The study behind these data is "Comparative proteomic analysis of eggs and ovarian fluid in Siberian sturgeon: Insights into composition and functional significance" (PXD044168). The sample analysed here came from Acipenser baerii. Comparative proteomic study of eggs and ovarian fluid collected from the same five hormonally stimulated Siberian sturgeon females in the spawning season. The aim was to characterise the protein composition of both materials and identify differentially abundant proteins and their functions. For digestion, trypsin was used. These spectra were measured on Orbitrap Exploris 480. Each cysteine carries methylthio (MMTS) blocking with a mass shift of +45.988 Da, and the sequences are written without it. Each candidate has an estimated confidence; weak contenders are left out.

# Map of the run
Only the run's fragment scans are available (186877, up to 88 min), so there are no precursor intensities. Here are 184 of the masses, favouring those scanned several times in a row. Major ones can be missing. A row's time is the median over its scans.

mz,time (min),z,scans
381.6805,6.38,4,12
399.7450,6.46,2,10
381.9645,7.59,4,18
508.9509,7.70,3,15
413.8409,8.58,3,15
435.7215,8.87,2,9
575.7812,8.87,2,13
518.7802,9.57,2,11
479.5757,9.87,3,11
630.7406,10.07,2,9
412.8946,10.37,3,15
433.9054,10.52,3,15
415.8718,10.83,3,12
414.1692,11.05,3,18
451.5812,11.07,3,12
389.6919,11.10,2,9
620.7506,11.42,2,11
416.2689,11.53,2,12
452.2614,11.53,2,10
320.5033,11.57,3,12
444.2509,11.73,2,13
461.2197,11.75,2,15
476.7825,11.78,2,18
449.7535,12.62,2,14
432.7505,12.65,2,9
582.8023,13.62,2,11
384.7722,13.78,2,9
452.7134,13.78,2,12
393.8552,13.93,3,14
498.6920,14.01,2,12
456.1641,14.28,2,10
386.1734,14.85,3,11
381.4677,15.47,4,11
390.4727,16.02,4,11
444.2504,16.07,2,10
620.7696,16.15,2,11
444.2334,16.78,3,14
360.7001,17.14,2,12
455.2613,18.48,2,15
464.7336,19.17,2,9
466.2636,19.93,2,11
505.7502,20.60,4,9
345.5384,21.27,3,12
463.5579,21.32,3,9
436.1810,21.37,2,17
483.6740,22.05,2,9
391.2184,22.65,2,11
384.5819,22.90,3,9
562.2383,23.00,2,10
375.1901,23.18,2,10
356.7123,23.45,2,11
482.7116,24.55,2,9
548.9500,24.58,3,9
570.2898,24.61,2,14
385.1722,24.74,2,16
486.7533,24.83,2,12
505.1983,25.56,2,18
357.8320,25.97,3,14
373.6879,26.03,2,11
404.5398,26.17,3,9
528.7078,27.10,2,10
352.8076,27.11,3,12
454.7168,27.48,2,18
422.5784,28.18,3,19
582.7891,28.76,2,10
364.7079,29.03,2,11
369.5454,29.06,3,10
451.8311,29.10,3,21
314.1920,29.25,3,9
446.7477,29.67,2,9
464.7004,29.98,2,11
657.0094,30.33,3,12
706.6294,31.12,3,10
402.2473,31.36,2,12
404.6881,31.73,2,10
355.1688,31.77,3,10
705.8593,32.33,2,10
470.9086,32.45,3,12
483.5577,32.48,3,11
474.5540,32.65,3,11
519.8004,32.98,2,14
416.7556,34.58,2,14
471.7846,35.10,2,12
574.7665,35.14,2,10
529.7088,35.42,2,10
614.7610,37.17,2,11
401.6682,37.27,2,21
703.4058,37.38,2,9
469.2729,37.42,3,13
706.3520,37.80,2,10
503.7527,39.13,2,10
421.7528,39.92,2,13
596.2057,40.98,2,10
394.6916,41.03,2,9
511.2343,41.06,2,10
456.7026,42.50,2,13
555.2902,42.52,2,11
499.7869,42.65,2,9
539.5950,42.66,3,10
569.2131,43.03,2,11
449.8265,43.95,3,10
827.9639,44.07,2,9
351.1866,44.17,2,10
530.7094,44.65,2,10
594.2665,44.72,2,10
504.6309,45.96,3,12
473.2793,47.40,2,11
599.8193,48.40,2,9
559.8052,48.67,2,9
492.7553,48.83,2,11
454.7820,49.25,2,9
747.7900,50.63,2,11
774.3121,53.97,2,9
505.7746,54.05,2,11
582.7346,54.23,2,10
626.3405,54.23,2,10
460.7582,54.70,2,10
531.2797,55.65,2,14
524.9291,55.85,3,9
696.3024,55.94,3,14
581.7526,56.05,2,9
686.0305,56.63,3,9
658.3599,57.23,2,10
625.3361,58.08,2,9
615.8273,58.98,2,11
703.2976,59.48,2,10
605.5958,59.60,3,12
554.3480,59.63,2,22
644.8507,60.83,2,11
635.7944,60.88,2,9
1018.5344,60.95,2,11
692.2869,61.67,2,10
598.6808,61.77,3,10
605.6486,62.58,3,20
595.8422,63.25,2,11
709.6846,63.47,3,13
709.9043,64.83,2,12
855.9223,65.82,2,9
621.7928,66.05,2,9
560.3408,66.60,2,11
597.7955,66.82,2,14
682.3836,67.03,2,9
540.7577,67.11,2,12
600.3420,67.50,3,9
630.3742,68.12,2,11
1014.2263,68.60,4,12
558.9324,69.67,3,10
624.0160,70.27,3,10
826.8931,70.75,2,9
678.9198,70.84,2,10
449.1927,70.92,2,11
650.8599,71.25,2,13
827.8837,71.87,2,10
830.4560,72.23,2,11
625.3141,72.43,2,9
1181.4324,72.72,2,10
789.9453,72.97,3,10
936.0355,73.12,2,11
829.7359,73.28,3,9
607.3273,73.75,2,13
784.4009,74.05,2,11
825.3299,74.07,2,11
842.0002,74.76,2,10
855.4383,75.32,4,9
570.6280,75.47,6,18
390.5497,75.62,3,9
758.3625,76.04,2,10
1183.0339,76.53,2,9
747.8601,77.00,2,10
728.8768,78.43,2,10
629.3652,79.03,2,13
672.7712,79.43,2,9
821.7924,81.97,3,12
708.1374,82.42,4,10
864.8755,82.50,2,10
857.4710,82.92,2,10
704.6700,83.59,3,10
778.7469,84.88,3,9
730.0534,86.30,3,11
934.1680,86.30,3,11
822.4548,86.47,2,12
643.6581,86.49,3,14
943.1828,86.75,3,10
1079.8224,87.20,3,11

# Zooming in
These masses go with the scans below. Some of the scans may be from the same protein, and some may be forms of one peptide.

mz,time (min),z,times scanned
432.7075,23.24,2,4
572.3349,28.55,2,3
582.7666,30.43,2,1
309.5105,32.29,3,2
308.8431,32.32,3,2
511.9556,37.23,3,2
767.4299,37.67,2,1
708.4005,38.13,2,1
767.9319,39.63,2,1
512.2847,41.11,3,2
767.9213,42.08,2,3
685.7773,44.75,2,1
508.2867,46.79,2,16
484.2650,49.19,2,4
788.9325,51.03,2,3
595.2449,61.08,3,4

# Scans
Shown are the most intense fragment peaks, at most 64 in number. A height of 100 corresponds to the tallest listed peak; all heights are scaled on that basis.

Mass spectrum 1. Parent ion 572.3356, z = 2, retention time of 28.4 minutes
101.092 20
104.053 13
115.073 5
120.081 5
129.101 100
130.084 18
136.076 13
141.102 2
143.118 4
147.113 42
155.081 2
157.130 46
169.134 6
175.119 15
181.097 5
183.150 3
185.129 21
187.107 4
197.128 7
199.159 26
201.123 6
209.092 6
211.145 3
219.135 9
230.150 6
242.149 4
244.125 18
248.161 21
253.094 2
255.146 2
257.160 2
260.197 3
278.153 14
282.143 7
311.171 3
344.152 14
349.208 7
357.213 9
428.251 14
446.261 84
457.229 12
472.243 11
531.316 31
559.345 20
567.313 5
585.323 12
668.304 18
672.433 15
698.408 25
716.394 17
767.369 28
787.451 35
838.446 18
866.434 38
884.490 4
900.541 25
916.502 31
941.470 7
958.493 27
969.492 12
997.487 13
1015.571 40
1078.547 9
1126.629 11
Proposed peptides:
#1 KDIDILPTTK [99%]
From: Vitellogenin (E1AW13, Acipenser baerii)
Fragment ions:
129.10 → y1-H2O
130.08 → y1-NH3
147.11 → y1
230.15 → y2-H2O
248.16 → y2
349.21 → y3
357.21 → b3
428.25 → y4-H2O
446.26 → y4
457.23 → internal DIDI
472.24 → b4
559.35 → y5
567.31 → b5-H2O
585.32 → b5
672.43 → y6
698.41 → b6
787.45 → y7
900.54 → y8
1015.57 → y9

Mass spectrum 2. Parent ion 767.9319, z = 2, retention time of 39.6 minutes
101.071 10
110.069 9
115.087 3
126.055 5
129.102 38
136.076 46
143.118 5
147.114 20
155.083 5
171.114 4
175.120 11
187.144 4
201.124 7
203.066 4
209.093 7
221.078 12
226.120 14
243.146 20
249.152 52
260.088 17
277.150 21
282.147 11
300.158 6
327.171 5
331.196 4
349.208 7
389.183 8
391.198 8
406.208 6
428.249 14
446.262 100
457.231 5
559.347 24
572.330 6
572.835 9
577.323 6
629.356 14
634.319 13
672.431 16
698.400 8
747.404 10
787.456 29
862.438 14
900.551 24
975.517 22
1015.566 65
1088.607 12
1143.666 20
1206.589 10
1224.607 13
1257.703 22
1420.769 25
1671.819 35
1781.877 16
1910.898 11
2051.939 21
Proposed peptides:
#1 IYNKDIDILPTTK as its M+1 isotope [99%]
From: Vitellogenin (E1AW13, Acipenser baerii)
Fragment ions:
129.10 → y1-H2O
136.08 → immonium Y
147.11 → y1
243.15 → internal NK
277.15 → b2
282.15 → internal PTT-H2O
300.16 → internal PTT
331.20 → y3-H2O
349.21 → y3
391.20 → b3
406.21 → internal YNK
428.25 → y4-H2O
446.26 → y4
457.23 → internal DIDI
559.35 → y5
572.33 → y10^2
572.84 → y10^2 isotope
629.36 → y11^2
634.32 → b5
672.43 → y6
747.40 → b6
787.46 → y7
862.44 → b7
900.55 → y8
975.52 → b8
1015.57 → y9
1088.61 → b9
1143.67 → y10
1257.70 → y11
1420.77 → y12

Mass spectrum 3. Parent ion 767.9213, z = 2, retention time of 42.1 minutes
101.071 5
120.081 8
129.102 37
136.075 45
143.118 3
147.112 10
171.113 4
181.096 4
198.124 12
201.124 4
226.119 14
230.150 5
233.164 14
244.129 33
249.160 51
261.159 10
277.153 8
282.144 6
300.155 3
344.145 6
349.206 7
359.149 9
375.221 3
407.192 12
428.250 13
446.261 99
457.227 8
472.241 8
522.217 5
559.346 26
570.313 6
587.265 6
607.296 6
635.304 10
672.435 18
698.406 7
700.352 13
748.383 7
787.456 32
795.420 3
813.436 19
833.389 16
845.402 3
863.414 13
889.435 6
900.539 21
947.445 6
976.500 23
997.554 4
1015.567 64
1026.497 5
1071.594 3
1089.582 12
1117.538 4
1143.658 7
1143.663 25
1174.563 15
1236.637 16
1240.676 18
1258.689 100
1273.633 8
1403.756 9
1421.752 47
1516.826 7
Relative to scan 1, this peptide measures about 391.17 Da heavier. The peaks in common include that scan's y1, y3, y4, y5, y6, y7, y8 and y9. Shifted by that mass: scan 1's b3 to 748.38 (b6 here), b4 to 863.41 (b7 here), b5 to 976.50 (b8 here), b6 to 1089.58 (b9 here).
Proposed peptides:
#1 IYN[Deamidated]KDIDILPTTK [99%]
From: Vitellogenin (E1AW13, Acipenser baerii)
Fragment ions:
129.10 → y1-H2O
136.08 → immonium Y
147.11 → y1
230.15 → y2-H2O
244.13 → internal N[Deamidated]K
249.16 → a2
277.15 → b2
282.14 → internal PTT-H2O
300.16 → internal PTT
344.15 → internal DID
349.21 → y3
407.19 → internal YN[Deamidated]K
428.25 → y4-H2O
446.26 → y4
457.23 → internal DIDI
472.24 → internal N[Deamidated]KDI
522.22 → internal YN[Deamidated]KD
559.35 → y5
635.30 → b5
672.44 → y6
748.38 → b6
787.46 → y7
845.40 → b7-H2O
863.41 → b7
900.54 → y8
976.50 → b8
997.55 → y9-H2O
1015.57 → y9
1089.58 → b9
1143.66 → y10
1240.68 → y11-H2O
1258.69 → y11
1421.75 → y12

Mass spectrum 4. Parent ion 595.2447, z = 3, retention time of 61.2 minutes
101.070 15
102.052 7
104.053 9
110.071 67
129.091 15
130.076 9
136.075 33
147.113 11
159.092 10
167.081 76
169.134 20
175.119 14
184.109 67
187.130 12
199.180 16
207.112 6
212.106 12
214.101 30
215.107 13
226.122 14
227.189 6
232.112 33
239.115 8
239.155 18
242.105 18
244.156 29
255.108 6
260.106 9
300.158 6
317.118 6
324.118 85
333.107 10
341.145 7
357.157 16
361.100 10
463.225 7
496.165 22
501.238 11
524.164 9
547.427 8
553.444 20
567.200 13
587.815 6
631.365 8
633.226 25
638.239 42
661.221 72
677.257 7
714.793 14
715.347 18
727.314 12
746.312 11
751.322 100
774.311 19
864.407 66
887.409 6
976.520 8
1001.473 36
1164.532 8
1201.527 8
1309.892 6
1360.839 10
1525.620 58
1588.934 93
Proposed peptides:
#1 QMPGGCYHILAQDCR [99%]
From: Vitellogenin (E1AW13, Acipenser baerii)
Fragment ions:
101.07 → a1
104.05 → immonium M
110.07 → immonium H
136.08 → immonium Y
175.12 → y1
232.11 → a2
260.11 → b2
324.12 → y2
357.16 → b3
361.10 → internal PGGC
501.24 → y8^2
524.16 → internal PGGCY
567.20 → y4
638.24 → y5
661.22 → internal PGGCYH
677.26 → y11-NH3^2
751.32 → y6
864.41 → y7
1001.47 → y8
1164.53 → y9

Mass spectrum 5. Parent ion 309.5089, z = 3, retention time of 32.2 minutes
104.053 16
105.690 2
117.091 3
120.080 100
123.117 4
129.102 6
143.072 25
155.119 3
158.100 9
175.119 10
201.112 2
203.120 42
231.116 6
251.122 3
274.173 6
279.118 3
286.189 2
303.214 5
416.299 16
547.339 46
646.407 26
Proposed peptides:
#1 FMVMLKR as its M+2 isotope [90%]
From: Vitellogenin (E1AW13, Acipenser baerii)
Fragment ions:
104.05 → immonium M
120.08 → immonium F
175.12 → y1
203.12 → internal MV-CO
231.12 → internal MV
251.12 → a2
274.17 → y4^2
279.12 → b2
286.19 → y2-NH3
303.21 → y2
416.30 → y3
547.34 → y4
646.41 → y5

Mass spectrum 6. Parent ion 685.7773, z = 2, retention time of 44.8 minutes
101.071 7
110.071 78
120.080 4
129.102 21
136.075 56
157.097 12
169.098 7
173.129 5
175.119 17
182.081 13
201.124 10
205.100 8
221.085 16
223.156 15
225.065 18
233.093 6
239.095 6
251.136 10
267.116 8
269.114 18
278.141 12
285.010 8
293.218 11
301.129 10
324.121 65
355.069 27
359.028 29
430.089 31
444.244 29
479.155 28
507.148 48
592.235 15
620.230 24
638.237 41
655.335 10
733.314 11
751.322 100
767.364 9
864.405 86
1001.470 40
Against scan 4, this peptide measures about 413.17 Da lighter. The peaks in common include that scan's y1, y5, y6, y7 and y8.
Proposed peptides:
#1 GCYHILAQDCR [99%]
From: Vitellogenin (E1AW13, Acipenser baerii)
Fragment ions:
101.07 → immonium Q
110.07 → immonium H
136.08 → immonium Y
175.12 → y1
301.13 → internal YH
479.16 → a4
507.15 → b4
592.24 → a5
620.23 → b5
638.24 → y5
733.31 → b6
751.32 → y6
864.41 → y7
1001.47 → y8

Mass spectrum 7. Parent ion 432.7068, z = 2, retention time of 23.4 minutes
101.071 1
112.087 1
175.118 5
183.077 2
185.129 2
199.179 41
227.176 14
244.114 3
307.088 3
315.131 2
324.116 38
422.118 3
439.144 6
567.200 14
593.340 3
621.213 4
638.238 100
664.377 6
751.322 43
Relative to scan 6, this peptide measures about 506.14 Da lighter. Shared peaks include scan 6's y1, y5 and y6. Moved by the same mass: scan 6's b6 to 227.18 (b2 here).
Proposed peptides:
#1 ILAQDCR [99%]
From: Vitellogenin (E1AW13, Acipenser baerii)
Fragment ions:
101.07 → immonium Q
112.09 → immonium R-NH3
175.12 → y1
185.13 → internal LA
199.18 → a2
227.18 → b2
307.09 → y2-NH3
315.13 → internal AQD
324.12 → y2
422.12 → y3-NH3
439.14 → y3
567.20 → y4
621.21 → y5-NH3
638.24 → y5
751.32 → y6

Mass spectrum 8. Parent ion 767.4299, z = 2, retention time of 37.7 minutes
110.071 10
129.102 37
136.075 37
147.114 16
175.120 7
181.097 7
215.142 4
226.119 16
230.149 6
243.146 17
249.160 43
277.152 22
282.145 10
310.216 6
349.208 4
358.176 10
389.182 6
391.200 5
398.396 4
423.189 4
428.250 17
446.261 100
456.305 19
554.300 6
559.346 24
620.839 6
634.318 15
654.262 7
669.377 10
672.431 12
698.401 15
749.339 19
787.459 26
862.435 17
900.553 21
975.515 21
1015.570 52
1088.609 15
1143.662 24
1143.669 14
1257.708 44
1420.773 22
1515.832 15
Against scan 3, this peptide measures about 0.98 Da lighter. Recurring here: scan 3's y3, y4, y5, y6, y7, y8, y9 and y10. Shifted by that mass: that scan's b5 to 634.32, b7 to 862.44, b8 to 975.52, b9 to 1088.61, y11 to 1257.71.
Proposed peptides:
#1 IYNKDIDILPTTK [99%]
From: Vitellogenin (E1AW13, Acipenser baerii)
Fragment ions:
129.10 → y1-H2O
136.08 → immonium Y
147.11 → y1
230.15 → y2-H2O
243.15 → internal NK
249.16 → a2
277.15 → b2
349.21 → y3
358.18 → internal NKD
391.20 → b3
428.25 → y4-H2O
446.26 → y4
559.35 → y5
620.84 → y11-NH3^2
634.32 → b5
672.43 → y6
787.46 → y7
862.44 → b7
900.55 → y8
975.52 → b8
1015.57 → y9
1088.61 → b9
1143.66 → y10
1257.71 → y11
1420.77 → y12

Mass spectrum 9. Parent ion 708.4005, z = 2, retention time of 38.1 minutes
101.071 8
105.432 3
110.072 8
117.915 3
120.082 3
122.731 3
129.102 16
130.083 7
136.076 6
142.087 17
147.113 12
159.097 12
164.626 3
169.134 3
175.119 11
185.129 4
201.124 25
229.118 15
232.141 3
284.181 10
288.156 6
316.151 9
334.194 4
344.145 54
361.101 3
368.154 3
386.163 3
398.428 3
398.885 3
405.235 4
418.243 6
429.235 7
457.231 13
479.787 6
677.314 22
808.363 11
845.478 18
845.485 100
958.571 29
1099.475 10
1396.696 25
Proposed peptides:
#1 DIDILPTTKGSVR as its M+1 isotope [99%]
From: Vitellogenin (E1AW13, Acipenser baerii)
Fragment ions:
175.12 → y1
201.12 → a2
229.12 → b2
316.15 → a3
344.15 → b3
418.24 → y4
429.24 → a4
457.23 → b4
479.79 → y9^2
845.49 → y8
958.57 → y9

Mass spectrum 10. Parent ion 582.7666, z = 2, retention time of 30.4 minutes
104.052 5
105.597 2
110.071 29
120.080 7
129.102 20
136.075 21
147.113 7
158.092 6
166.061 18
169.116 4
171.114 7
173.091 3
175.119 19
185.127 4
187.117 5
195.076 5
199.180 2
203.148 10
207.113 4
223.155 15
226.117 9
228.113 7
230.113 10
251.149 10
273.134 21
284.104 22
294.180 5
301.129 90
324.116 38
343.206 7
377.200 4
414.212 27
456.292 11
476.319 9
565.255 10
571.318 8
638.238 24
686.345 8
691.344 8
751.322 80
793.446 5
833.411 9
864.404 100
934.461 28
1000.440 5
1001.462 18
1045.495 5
Compared with scan 6, the neutral mass is about 206.02 Da lighter. Recurring here: scan 6's y1, y5, y6, y7 and y8. Moved by the same mass: scan 6's b4 to 301.13 (b2 here), b5 to 414.21 (b3 here).
Proposed peptides:
#1 YHILAQDCR [99%]
From: Vitellogenin (E1AW13, Acipenser baerii)
Fragment ions:
110.07 → immonium H
136.08 → immonium Y
158.09 → y1-NH3
175.12 → y1
185.13 → internal LA
223.16 → internal HI-CO
251.15 → internal HI
273.13 → a2
284.10 → y4^2
301.13 → b2
324.12 → y2
414.21 → b3
638.24 → y5
751.32 → y6
864.40 → y7
1001.46 → y8

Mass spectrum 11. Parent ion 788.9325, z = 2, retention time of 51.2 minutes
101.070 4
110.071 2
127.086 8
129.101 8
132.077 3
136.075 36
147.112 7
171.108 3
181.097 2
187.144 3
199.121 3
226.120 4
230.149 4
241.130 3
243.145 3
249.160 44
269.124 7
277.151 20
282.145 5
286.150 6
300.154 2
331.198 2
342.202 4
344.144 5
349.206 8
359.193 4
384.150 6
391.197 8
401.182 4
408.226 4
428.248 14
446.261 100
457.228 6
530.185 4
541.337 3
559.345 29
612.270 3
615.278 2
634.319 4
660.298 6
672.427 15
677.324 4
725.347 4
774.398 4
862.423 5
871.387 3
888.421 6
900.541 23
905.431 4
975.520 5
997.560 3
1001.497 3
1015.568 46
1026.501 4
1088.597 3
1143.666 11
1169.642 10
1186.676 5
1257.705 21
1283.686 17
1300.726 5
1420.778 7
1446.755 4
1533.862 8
Compared with scan 8, this peptide measures about 43.01 Da heavier. Recurring here: that scan's b3, y1, y3, y4, y5, y6, y8 and y9. Shifted by that mass: scan 8's b5 to 677.32, b7 to 905.43, y10 to 1186.68, y11 to 1300.73.
Proposed peptides:
#1 IYNK[Carbamyl]DIDILPTTK [90%]
From: Vitellogenin (E1AW13, Acipenser baerii)
Fragment ions:
129.10 → y1-H2O
136.08 → immonium Y
147.11 → y1
230.15 → y2-H2O
249.16 → a2
277.15 → b2
282.15 → internal PTT-H2O
286.15 → internal NK[Carbamyl]
300.15 → internal PTT
331.20 → y3-H2O
342.20 → internal IDI
344.14 → internal DID
349.21 → y3
391.20 → b3
428.25 → y4-H2O
446.26 → y4
457.23 → internal DIDI
541.34 → y5-H2O
559.35 → y5
660.30 → b5-NH3
672.43 → y6
677.32 → b5
888.42 → b7-NH3
900.54 → y8
905.43 → b7
997.56 → y9-H2O
1001.50 → b8-NH3
1015.57 → y9
1169.64 → y10-NH3
1186.68 → y10
1283.69 → y11-NH3
1300.73 → y11
1446.76 → y12-NH3

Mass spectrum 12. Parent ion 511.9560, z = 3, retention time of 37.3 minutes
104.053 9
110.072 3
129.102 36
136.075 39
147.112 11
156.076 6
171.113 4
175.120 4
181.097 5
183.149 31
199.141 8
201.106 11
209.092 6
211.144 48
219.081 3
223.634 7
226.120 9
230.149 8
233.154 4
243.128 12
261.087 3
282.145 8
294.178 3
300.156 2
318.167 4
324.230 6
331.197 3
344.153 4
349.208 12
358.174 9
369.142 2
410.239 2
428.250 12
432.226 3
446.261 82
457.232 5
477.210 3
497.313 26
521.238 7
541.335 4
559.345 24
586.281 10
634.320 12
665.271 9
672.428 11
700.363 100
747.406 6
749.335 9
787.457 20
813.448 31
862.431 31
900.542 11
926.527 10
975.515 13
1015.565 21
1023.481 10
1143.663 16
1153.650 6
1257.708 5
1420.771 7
Same neutral mass as scan 8, at another charge and at about the same time. The peaks in common include that scan's y5, y6, y7, y8, y9, y10, y11 and y12.
Proposed peptides:
#1 IYNKDIDILPTTK [99%]
From: Vitellogenin (E1AW13, Acipenser baerii)
Fragment ions:
129.10 → y1-H2O
136.08 → immonium Y
147.11 → y1
183.15 → internal LP-CO
211.14 → internal LP
223.63 → y4^2
230.15 → y2-H2O
282.15 → internal PTT-H2O
300.16 → internal PTT
324.23 → internal ILP
331.20 → y3-H2O
349.21 → y3
358.17 → internal NKD
428.25 → y4-H2O
446.26 → y4
457.23 → internal DIDI
521.24 → internal YNKD
541.34 → y5-H2O
559.35 → y5
634.32 → b5
672.43 → y6
747.41 → b6
787.46 → y7
862.43 → b7
900.54 → y8
975.52 → b8
1015.57 → y9
1143.66 → y10
1257.71 → y11
1420.77 → y12

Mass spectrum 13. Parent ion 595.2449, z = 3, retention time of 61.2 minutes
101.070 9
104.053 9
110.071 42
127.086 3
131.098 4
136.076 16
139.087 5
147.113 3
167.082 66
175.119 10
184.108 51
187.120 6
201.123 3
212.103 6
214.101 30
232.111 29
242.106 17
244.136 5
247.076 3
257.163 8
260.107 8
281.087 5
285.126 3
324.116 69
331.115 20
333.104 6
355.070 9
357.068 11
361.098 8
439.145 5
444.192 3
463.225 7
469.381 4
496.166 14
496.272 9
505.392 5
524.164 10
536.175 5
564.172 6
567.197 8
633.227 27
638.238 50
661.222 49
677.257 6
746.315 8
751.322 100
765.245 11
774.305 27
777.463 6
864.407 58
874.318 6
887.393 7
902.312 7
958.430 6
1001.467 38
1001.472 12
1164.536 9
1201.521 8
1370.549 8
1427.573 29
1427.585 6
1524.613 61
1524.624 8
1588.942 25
Same precursor as scan 4 and at about the same time. The peaks in common include that scan's y1, y2, y4, y5, y6, y7, y8 and y9.
Proposed peptides:
#1 QMPGGCYHILAQDCR [99%]
From: Vitellogenin (E1AW13, Acipenser baerii)
Fragment ions:
101.07 → a1
104.05 → immonium M
110.07 → immonium H
136.08 → immonium Y
175.12 → y1
212.10 → internal PGG
232.11 → a2
260.11 → b2
324.12 → y2
361.10 → internal PGGC
439.15 → y3
524.16 → internal PGGCY
567.20 → y4
638.24 → y5
661.22 → internal PGGCYH
677.26 → y11-NH3^2
751.32 → y6
765.25 → b7-H2O
864.41 → y7
902.31 → b8-H2O
1001.47 → y8
1164.54 → y9
1370.55 → y11
1427.57 → y12
1524.62 → y13

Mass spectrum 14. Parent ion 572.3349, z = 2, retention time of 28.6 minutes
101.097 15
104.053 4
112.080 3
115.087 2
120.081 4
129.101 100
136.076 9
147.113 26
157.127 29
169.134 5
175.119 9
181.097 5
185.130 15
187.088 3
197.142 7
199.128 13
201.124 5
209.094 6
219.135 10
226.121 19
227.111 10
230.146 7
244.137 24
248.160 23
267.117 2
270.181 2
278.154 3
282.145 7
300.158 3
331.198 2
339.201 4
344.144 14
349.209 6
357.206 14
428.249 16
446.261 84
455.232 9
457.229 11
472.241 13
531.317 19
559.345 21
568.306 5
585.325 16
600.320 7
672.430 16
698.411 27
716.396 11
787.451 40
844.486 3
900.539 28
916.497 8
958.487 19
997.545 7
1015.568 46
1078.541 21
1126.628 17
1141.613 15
Same precursor as scan 1 and at about the same time. The peaks in common include that scan's y2, y3, y4, y5, y6, y7, y8 and y9.
Proposed peptides:
#1 KDIDILPTTK [99%]
From: Vitellogenin (E1AW13, Acipenser baerii)
Fragment ions:
129.10 → y1-H2O
147.11 → y1
226.12 → b2-H2O
248.16 → y2
282.15 → internal PTT-H2O
300.16 → internal PTT
331.20 → y3-H2O
339.20 → b3-H2O
344.14 → internal DID
349.21 → y3
428.25 → y4-H2O
446.26 → y4
457.23 → internal DIDI
472.24 → b4
559.35 → y5
585.33 → b5
672.43 → y6
698.41 → b6
787.45 → y7
900.54 → y8
1015.57 → y9

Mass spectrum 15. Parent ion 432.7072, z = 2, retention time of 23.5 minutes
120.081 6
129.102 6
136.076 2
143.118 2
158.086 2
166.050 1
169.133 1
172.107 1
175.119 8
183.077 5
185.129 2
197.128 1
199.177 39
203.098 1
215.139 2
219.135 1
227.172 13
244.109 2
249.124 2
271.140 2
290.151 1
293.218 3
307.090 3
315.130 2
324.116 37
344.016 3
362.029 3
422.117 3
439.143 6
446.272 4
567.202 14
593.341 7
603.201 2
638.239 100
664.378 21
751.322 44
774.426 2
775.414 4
The same precursor as scan 7 and at about the same time. Recurring here: scan 7's y1, y2, y3, y4, y5 and y6.
Proposed peptides:
#1 ILAQDCR [99%]
From: Vitellogenin (E1AW13, Acipenser baerii)
Fragment ions:
175.12 → y1
185.13 → internal LA
307.09 → y2-NH3
315.13 → internal AQD
324.12 → y2
422.12 → y3-NH3
439.14 → y3
567.20 → y4
638.24 → y5
751.32 → y6

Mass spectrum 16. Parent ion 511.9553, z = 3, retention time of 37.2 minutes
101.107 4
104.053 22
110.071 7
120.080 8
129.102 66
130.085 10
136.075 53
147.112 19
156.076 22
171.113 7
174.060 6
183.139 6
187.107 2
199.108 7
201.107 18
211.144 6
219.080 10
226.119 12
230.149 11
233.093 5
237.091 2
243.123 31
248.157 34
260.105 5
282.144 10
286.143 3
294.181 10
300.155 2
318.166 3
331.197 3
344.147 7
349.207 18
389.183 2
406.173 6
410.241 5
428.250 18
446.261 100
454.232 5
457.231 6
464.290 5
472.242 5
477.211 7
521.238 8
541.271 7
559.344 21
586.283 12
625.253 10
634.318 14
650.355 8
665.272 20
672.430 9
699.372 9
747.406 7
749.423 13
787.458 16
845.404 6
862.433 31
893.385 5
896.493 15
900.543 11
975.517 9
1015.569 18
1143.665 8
Same neutral mass as scan 8, in a different charge state. Shared peaks include that scan's y3, y4, y5, y6, y7, y8, y9 and y10.
Proposed peptides:
#1 IYNKDIDILPTTK [99%]
From: Vitellogenin (E1AW13, Acipenser baerii)
Fragment ions:
101.11 → immonium K
129.10 → y1-H2O
130.09 → y1-NH3
136.08 → immonium Y
147.11 → y1
171.11 → internal PT-CO
199.11 → internal PT
211.14 → internal LP
230.15 → y2-H2O
282.14 → internal PTT-H2O
300.16 → internal PTT
331.20 → y3-H2O
344.15 → internal DID
349.21 → y3
428.25 → y4-H2O
446.26 → y4
457.23 → internal DIDI
472.24 → internal KDID
521.24 → internal YNKD
559.34 → y5
634.32 → b5
672.43 → y6
747.41 → b6
787.46 → y7
845.40 → b7-NH3
862.43 → b7
900.54 → y8
975.52 → b8
1015.57 → y9
1143.67 → y10

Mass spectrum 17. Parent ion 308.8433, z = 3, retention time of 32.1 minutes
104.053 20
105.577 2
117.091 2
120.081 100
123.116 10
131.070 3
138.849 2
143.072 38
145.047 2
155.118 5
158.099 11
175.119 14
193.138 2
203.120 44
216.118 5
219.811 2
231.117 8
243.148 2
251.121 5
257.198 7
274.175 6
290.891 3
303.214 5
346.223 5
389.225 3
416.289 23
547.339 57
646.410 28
Proposed peptides:
#1 FMVMLKR [99%]
From: Vitellogenin (E1AW13, Acipenser baerii)
Fragment ions:
104.05 → immonium M
120.08 → immonium F
175.12 → y1
203.12 → internal MV-CO
231.12 → internal MV
251.12 → a2
274.18 → y4^2
303.21 → y2
389.23 → y6^2
547.34 → y4
646.41 → y5

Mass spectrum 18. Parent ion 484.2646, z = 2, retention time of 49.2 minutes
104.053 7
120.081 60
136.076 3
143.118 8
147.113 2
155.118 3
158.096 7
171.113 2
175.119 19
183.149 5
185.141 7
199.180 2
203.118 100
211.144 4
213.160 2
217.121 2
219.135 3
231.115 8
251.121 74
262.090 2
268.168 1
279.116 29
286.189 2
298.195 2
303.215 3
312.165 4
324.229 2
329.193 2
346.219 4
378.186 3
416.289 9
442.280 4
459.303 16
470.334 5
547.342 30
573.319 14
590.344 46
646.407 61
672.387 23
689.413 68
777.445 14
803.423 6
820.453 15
Relative to scan 17, this peptide measures about 43.01 Da heavier. Shared peaks include that scan's y1. Shifted by that mass: scan 17's y2 to 346.22, y4 to 590.34, y5 to 689.41.
Proposed peptides:
#1 FMVMLK[Carbamyl]R [90%]
From: Vitellogenin (E1AW13, Acipenser baerii)
Fragment ions:
104.05 → immonium M
120.08 → immonium F
175.12 → y1
231.12 → internal MV
251.12 → a2
279.12 → b2
329.19 → y2-NH3
346.22 → y2
378.19 → b3
442.28 → y3-NH3
459.30 → y3
573.32 → y4-NH3
590.34 → y4
672.39 → y5-NH3
689.41 → y5
803.42 → y6-NH3
820.45 → y6

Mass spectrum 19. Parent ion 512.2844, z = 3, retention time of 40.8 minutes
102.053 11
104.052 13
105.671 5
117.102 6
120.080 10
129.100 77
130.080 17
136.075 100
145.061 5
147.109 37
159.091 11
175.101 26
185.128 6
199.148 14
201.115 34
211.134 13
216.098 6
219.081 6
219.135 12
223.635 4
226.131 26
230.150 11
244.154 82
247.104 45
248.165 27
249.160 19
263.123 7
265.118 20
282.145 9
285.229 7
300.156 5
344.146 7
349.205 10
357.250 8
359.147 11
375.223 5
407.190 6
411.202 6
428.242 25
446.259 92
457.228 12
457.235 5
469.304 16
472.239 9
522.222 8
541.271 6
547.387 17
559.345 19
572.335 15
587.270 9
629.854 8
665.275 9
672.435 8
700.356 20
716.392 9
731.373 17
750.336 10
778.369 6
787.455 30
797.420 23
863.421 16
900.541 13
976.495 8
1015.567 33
Same neutral mass as scan 3, at another charge. The peaks in common include that scan's b8, y3, y4, y5, y6, y7, y8 and y9.
Proposed peptides:
#1 IYN[Deamidated]KDIDILPTTK [98%]
From: Vitellogenin (E1AW13, Acipenser baerii)
Fragment ions:
136.08 → immonium Y
223.64 → y4^2
230.15 → y2-H2O
248.17 → y2
249.16 → a2
282.15 → internal PTT-H2O
300.16 → internal PTT
344.15 → internal DID
349.21 → y3
407.19 → internal YN[Deamidated]K
428.24 → y4-H2O
446.26 → y4
457.23 → internal DIDI
472.24 → internal N[Deamidated]KDI
522.22 → internal YN[Deamidated]KD
559.35 → y5
572.34 → y10^2
629.85 → y11^2
672.44 → y6
731.37 → b6-NH3
787.46 → y7
863.42 → b7
900.54 → y8
976.50 → b8
1015.57 → y9

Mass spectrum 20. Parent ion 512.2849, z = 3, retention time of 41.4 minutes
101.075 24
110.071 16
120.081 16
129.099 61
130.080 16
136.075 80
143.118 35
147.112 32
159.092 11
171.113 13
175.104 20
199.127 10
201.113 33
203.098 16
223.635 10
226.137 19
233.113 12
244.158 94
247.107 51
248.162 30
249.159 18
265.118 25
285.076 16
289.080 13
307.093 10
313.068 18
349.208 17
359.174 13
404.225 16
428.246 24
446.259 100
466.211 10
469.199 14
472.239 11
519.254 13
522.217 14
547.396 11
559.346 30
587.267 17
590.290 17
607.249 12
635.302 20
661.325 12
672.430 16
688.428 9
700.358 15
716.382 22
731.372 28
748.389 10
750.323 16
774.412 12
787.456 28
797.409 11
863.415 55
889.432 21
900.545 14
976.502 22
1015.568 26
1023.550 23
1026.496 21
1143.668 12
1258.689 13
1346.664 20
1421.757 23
Same precursor as scan 19. Recurring here: that scan's y3, y4, y4^2, y5, y6, y7, y8 and y9.
Proposed peptides:
#1 IYN[Deamidated]KDIDILPTTK [95%]
From: Vitellogenin (E1AW13, Acipenser baerii)
Fragment ions:
136.08 → immonium Y
147.11 → y1
223.64 → y4^2
248.16 → y2
249.16 → a2
349.21 → y3
428.25 → y4-H2O
446.26 → y4
472.24 → internal N[Deamidated]KDI
522.22 → internal YN[Deamidated]KD
559.35 → y5
635.30 → b5
672.43 → y6
748.39 → b6
787.46 → y7
863.42 → b7
900.55 → y8
976.50 → b8
1015.57 → y9
1143.67 → y10
1258.69 → y11
1421.76 → y12

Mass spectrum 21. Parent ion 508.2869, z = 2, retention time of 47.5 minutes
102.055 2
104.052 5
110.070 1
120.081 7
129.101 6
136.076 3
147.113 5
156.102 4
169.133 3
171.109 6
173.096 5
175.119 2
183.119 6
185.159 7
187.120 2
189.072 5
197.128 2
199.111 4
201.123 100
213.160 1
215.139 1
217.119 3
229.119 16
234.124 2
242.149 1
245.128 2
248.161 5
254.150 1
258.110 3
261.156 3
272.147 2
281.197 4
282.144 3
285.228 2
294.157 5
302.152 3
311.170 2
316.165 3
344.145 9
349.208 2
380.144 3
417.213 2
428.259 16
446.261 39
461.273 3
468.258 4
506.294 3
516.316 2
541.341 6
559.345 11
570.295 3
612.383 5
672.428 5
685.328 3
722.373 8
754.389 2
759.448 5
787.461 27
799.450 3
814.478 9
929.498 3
Compared with scan 14, this peptide measures about 128.10 Da lighter. Recurring here: scan 14's y1, y2, y3, y4, y5, y6 and y7. Shifted by that mass: that scan's b4 to 344.15 (b3 here).
Proposed peptides:
#1 DIDILPTTK [99%]
From: Vitellogenin (E1AW13, Acipenser baerii)
Fragment ions:
129.10 → y1-H2O
147.11 → y1
201.12 → a2
229.12 → b2
248.16 → y2
344.15 → b3
349.21 → y3
446.26 → y4
559.35 → y5
672.43 → y6
787.46 → y7

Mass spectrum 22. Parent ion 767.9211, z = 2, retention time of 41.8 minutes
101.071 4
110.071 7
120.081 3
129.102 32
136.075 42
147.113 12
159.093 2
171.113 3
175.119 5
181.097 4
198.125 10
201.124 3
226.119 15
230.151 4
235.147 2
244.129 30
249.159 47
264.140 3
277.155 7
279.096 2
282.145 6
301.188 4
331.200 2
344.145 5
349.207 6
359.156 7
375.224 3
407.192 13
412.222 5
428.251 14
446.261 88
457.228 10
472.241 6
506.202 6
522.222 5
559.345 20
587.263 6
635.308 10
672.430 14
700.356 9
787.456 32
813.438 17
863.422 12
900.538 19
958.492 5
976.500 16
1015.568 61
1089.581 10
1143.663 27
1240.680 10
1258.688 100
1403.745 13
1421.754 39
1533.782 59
Same precursor as scan 3 and at about the same time. Recurring here: scan 3's y5, y6, y7, y8, y9, y10, y11 and y12.
Proposed peptides:
#1 IYN[Deamidated]KDIDILPTTK [99%]
From: Vitellogenin (E1AW13, Acipenser baerii)
Fragment ions:
129.10 → y1-H2O
136.08 → immonium Y
147.11 → y1
230.15 → y2-H2O
244.13 → internal N[Deamidated]K
249.16 → a2
277.16 → b2
279.10 → internal YN[Deamidated]
331.20 → y3-H2O
344.15 → internal DID
349.21 → y3
359.16 → internal N[Deamidated]KD
407.19 → internal YN[Deamidated]K
428.25 → y4-H2O
446.26 → y4
457.23 → internal DIDI
472.24 → internal N[Deamidated]KDI
522.22 → internal YN[Deamidated]KD
559.35 → y5
635.31 → b5
672.43 → y6
787.46 → y7
863.42 → b7
900.54 → y8
958.49 → b8-H2O
976.50 → b8
1015.57 → y9
1089.58 → b9
1143.66 → y10
1240.68 → y11-H2O
1258.69 → y11
1403.75 → y12-H2O
1421.75 → y12

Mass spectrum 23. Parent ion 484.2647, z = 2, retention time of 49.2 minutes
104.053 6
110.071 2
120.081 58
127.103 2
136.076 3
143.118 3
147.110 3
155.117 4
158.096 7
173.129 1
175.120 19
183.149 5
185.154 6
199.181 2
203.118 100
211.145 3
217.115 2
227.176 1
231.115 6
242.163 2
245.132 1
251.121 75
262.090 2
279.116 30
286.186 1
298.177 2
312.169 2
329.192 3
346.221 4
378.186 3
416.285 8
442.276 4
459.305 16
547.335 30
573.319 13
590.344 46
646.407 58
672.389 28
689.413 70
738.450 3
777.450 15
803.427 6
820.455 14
The same precursor as scan 18 and at about the same time. Shared peaks include scan 18's b2, b3, y1, y2, y3, y4, y5 and y6.
Proposed peptides:
#1 FMVMLK[Carbamyl]R [90%]
From: Vitellogenin (E1AW13, Acipenser baerii)
Fragment ions:
104.05 → immonium M
120.08 → immonium F
175.12 → y1
231.12 → internal MV
245.13 → internal ML
251.12 → a2
279.12 → b2
329.19 → y2-NH3
346.22 → y2
378.19 → b3
442.28 → y3-NH3
459.31 → y3
573.32 → y4-NH3
590.34 → y4
672.39 → y5-NH3
689.41 → y5
803.43 → y6-NH3
820.46 → y6

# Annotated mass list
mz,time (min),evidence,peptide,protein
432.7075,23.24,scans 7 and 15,ILAQDCR,Vitellogenin (E1AW13)
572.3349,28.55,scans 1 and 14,KDIDILPTTK,Vitellogenin (E1AW13)
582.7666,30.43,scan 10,YHILAQDCR,Vitellogenin (E1AW13)
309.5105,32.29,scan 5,FMVMLKR as its M+2 isotope,Vitellogenin (E1AW13)
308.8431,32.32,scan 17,FMVMLKR,Vitellogenin (E1AW13)
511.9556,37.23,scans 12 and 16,IYNKDIDILPTTK,Vitellogenin (E1AW13)
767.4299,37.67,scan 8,IYNKDIDILPTTK,Vitellogenin (E1AW13)
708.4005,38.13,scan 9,DIDILPTTKGSVR as its M+1 isotope,Vitellogenin (E1AW13)
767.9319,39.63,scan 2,IYNKDIDILPTTK as its M+1 isotope,Vitellogenin (E1AW13)
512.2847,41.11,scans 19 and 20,IYN[Deamidated]KDIDILPTTK,Vitellogenin (E1AW13)
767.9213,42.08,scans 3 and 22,IYN[Deamidated]KDIDILPTTK,Vitellogenin (E1AW13)
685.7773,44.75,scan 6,GCYHILAQDCR,Vitellogenin (E1AW13)
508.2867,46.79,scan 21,DIDILPTTK,Vitellogenin (E1AW13)
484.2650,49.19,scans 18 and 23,FMVMLK[Carbamyl]R,Vitellogenin (E1AW13)
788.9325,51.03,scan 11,IYNK[Carbamyl]DIDILPTTK,Vitellogenin (E1AW13)
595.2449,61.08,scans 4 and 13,QMPGGCYHILAQDCR,Vitellogenin (E1AW13)

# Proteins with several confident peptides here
- Scans 1, 2, 3, 4, 5, 6, 7, 8, 9, 10, 11, 12, 13, 14, 15, 16, 17, 18, 19, 20, 21, 22 and 23: 9 peptides of Vitellogenin (E1AW13, Acipenser baerii). These scans cover residues 1502-1516, 1521-1527 and 1541-1557 of its 1669 residues.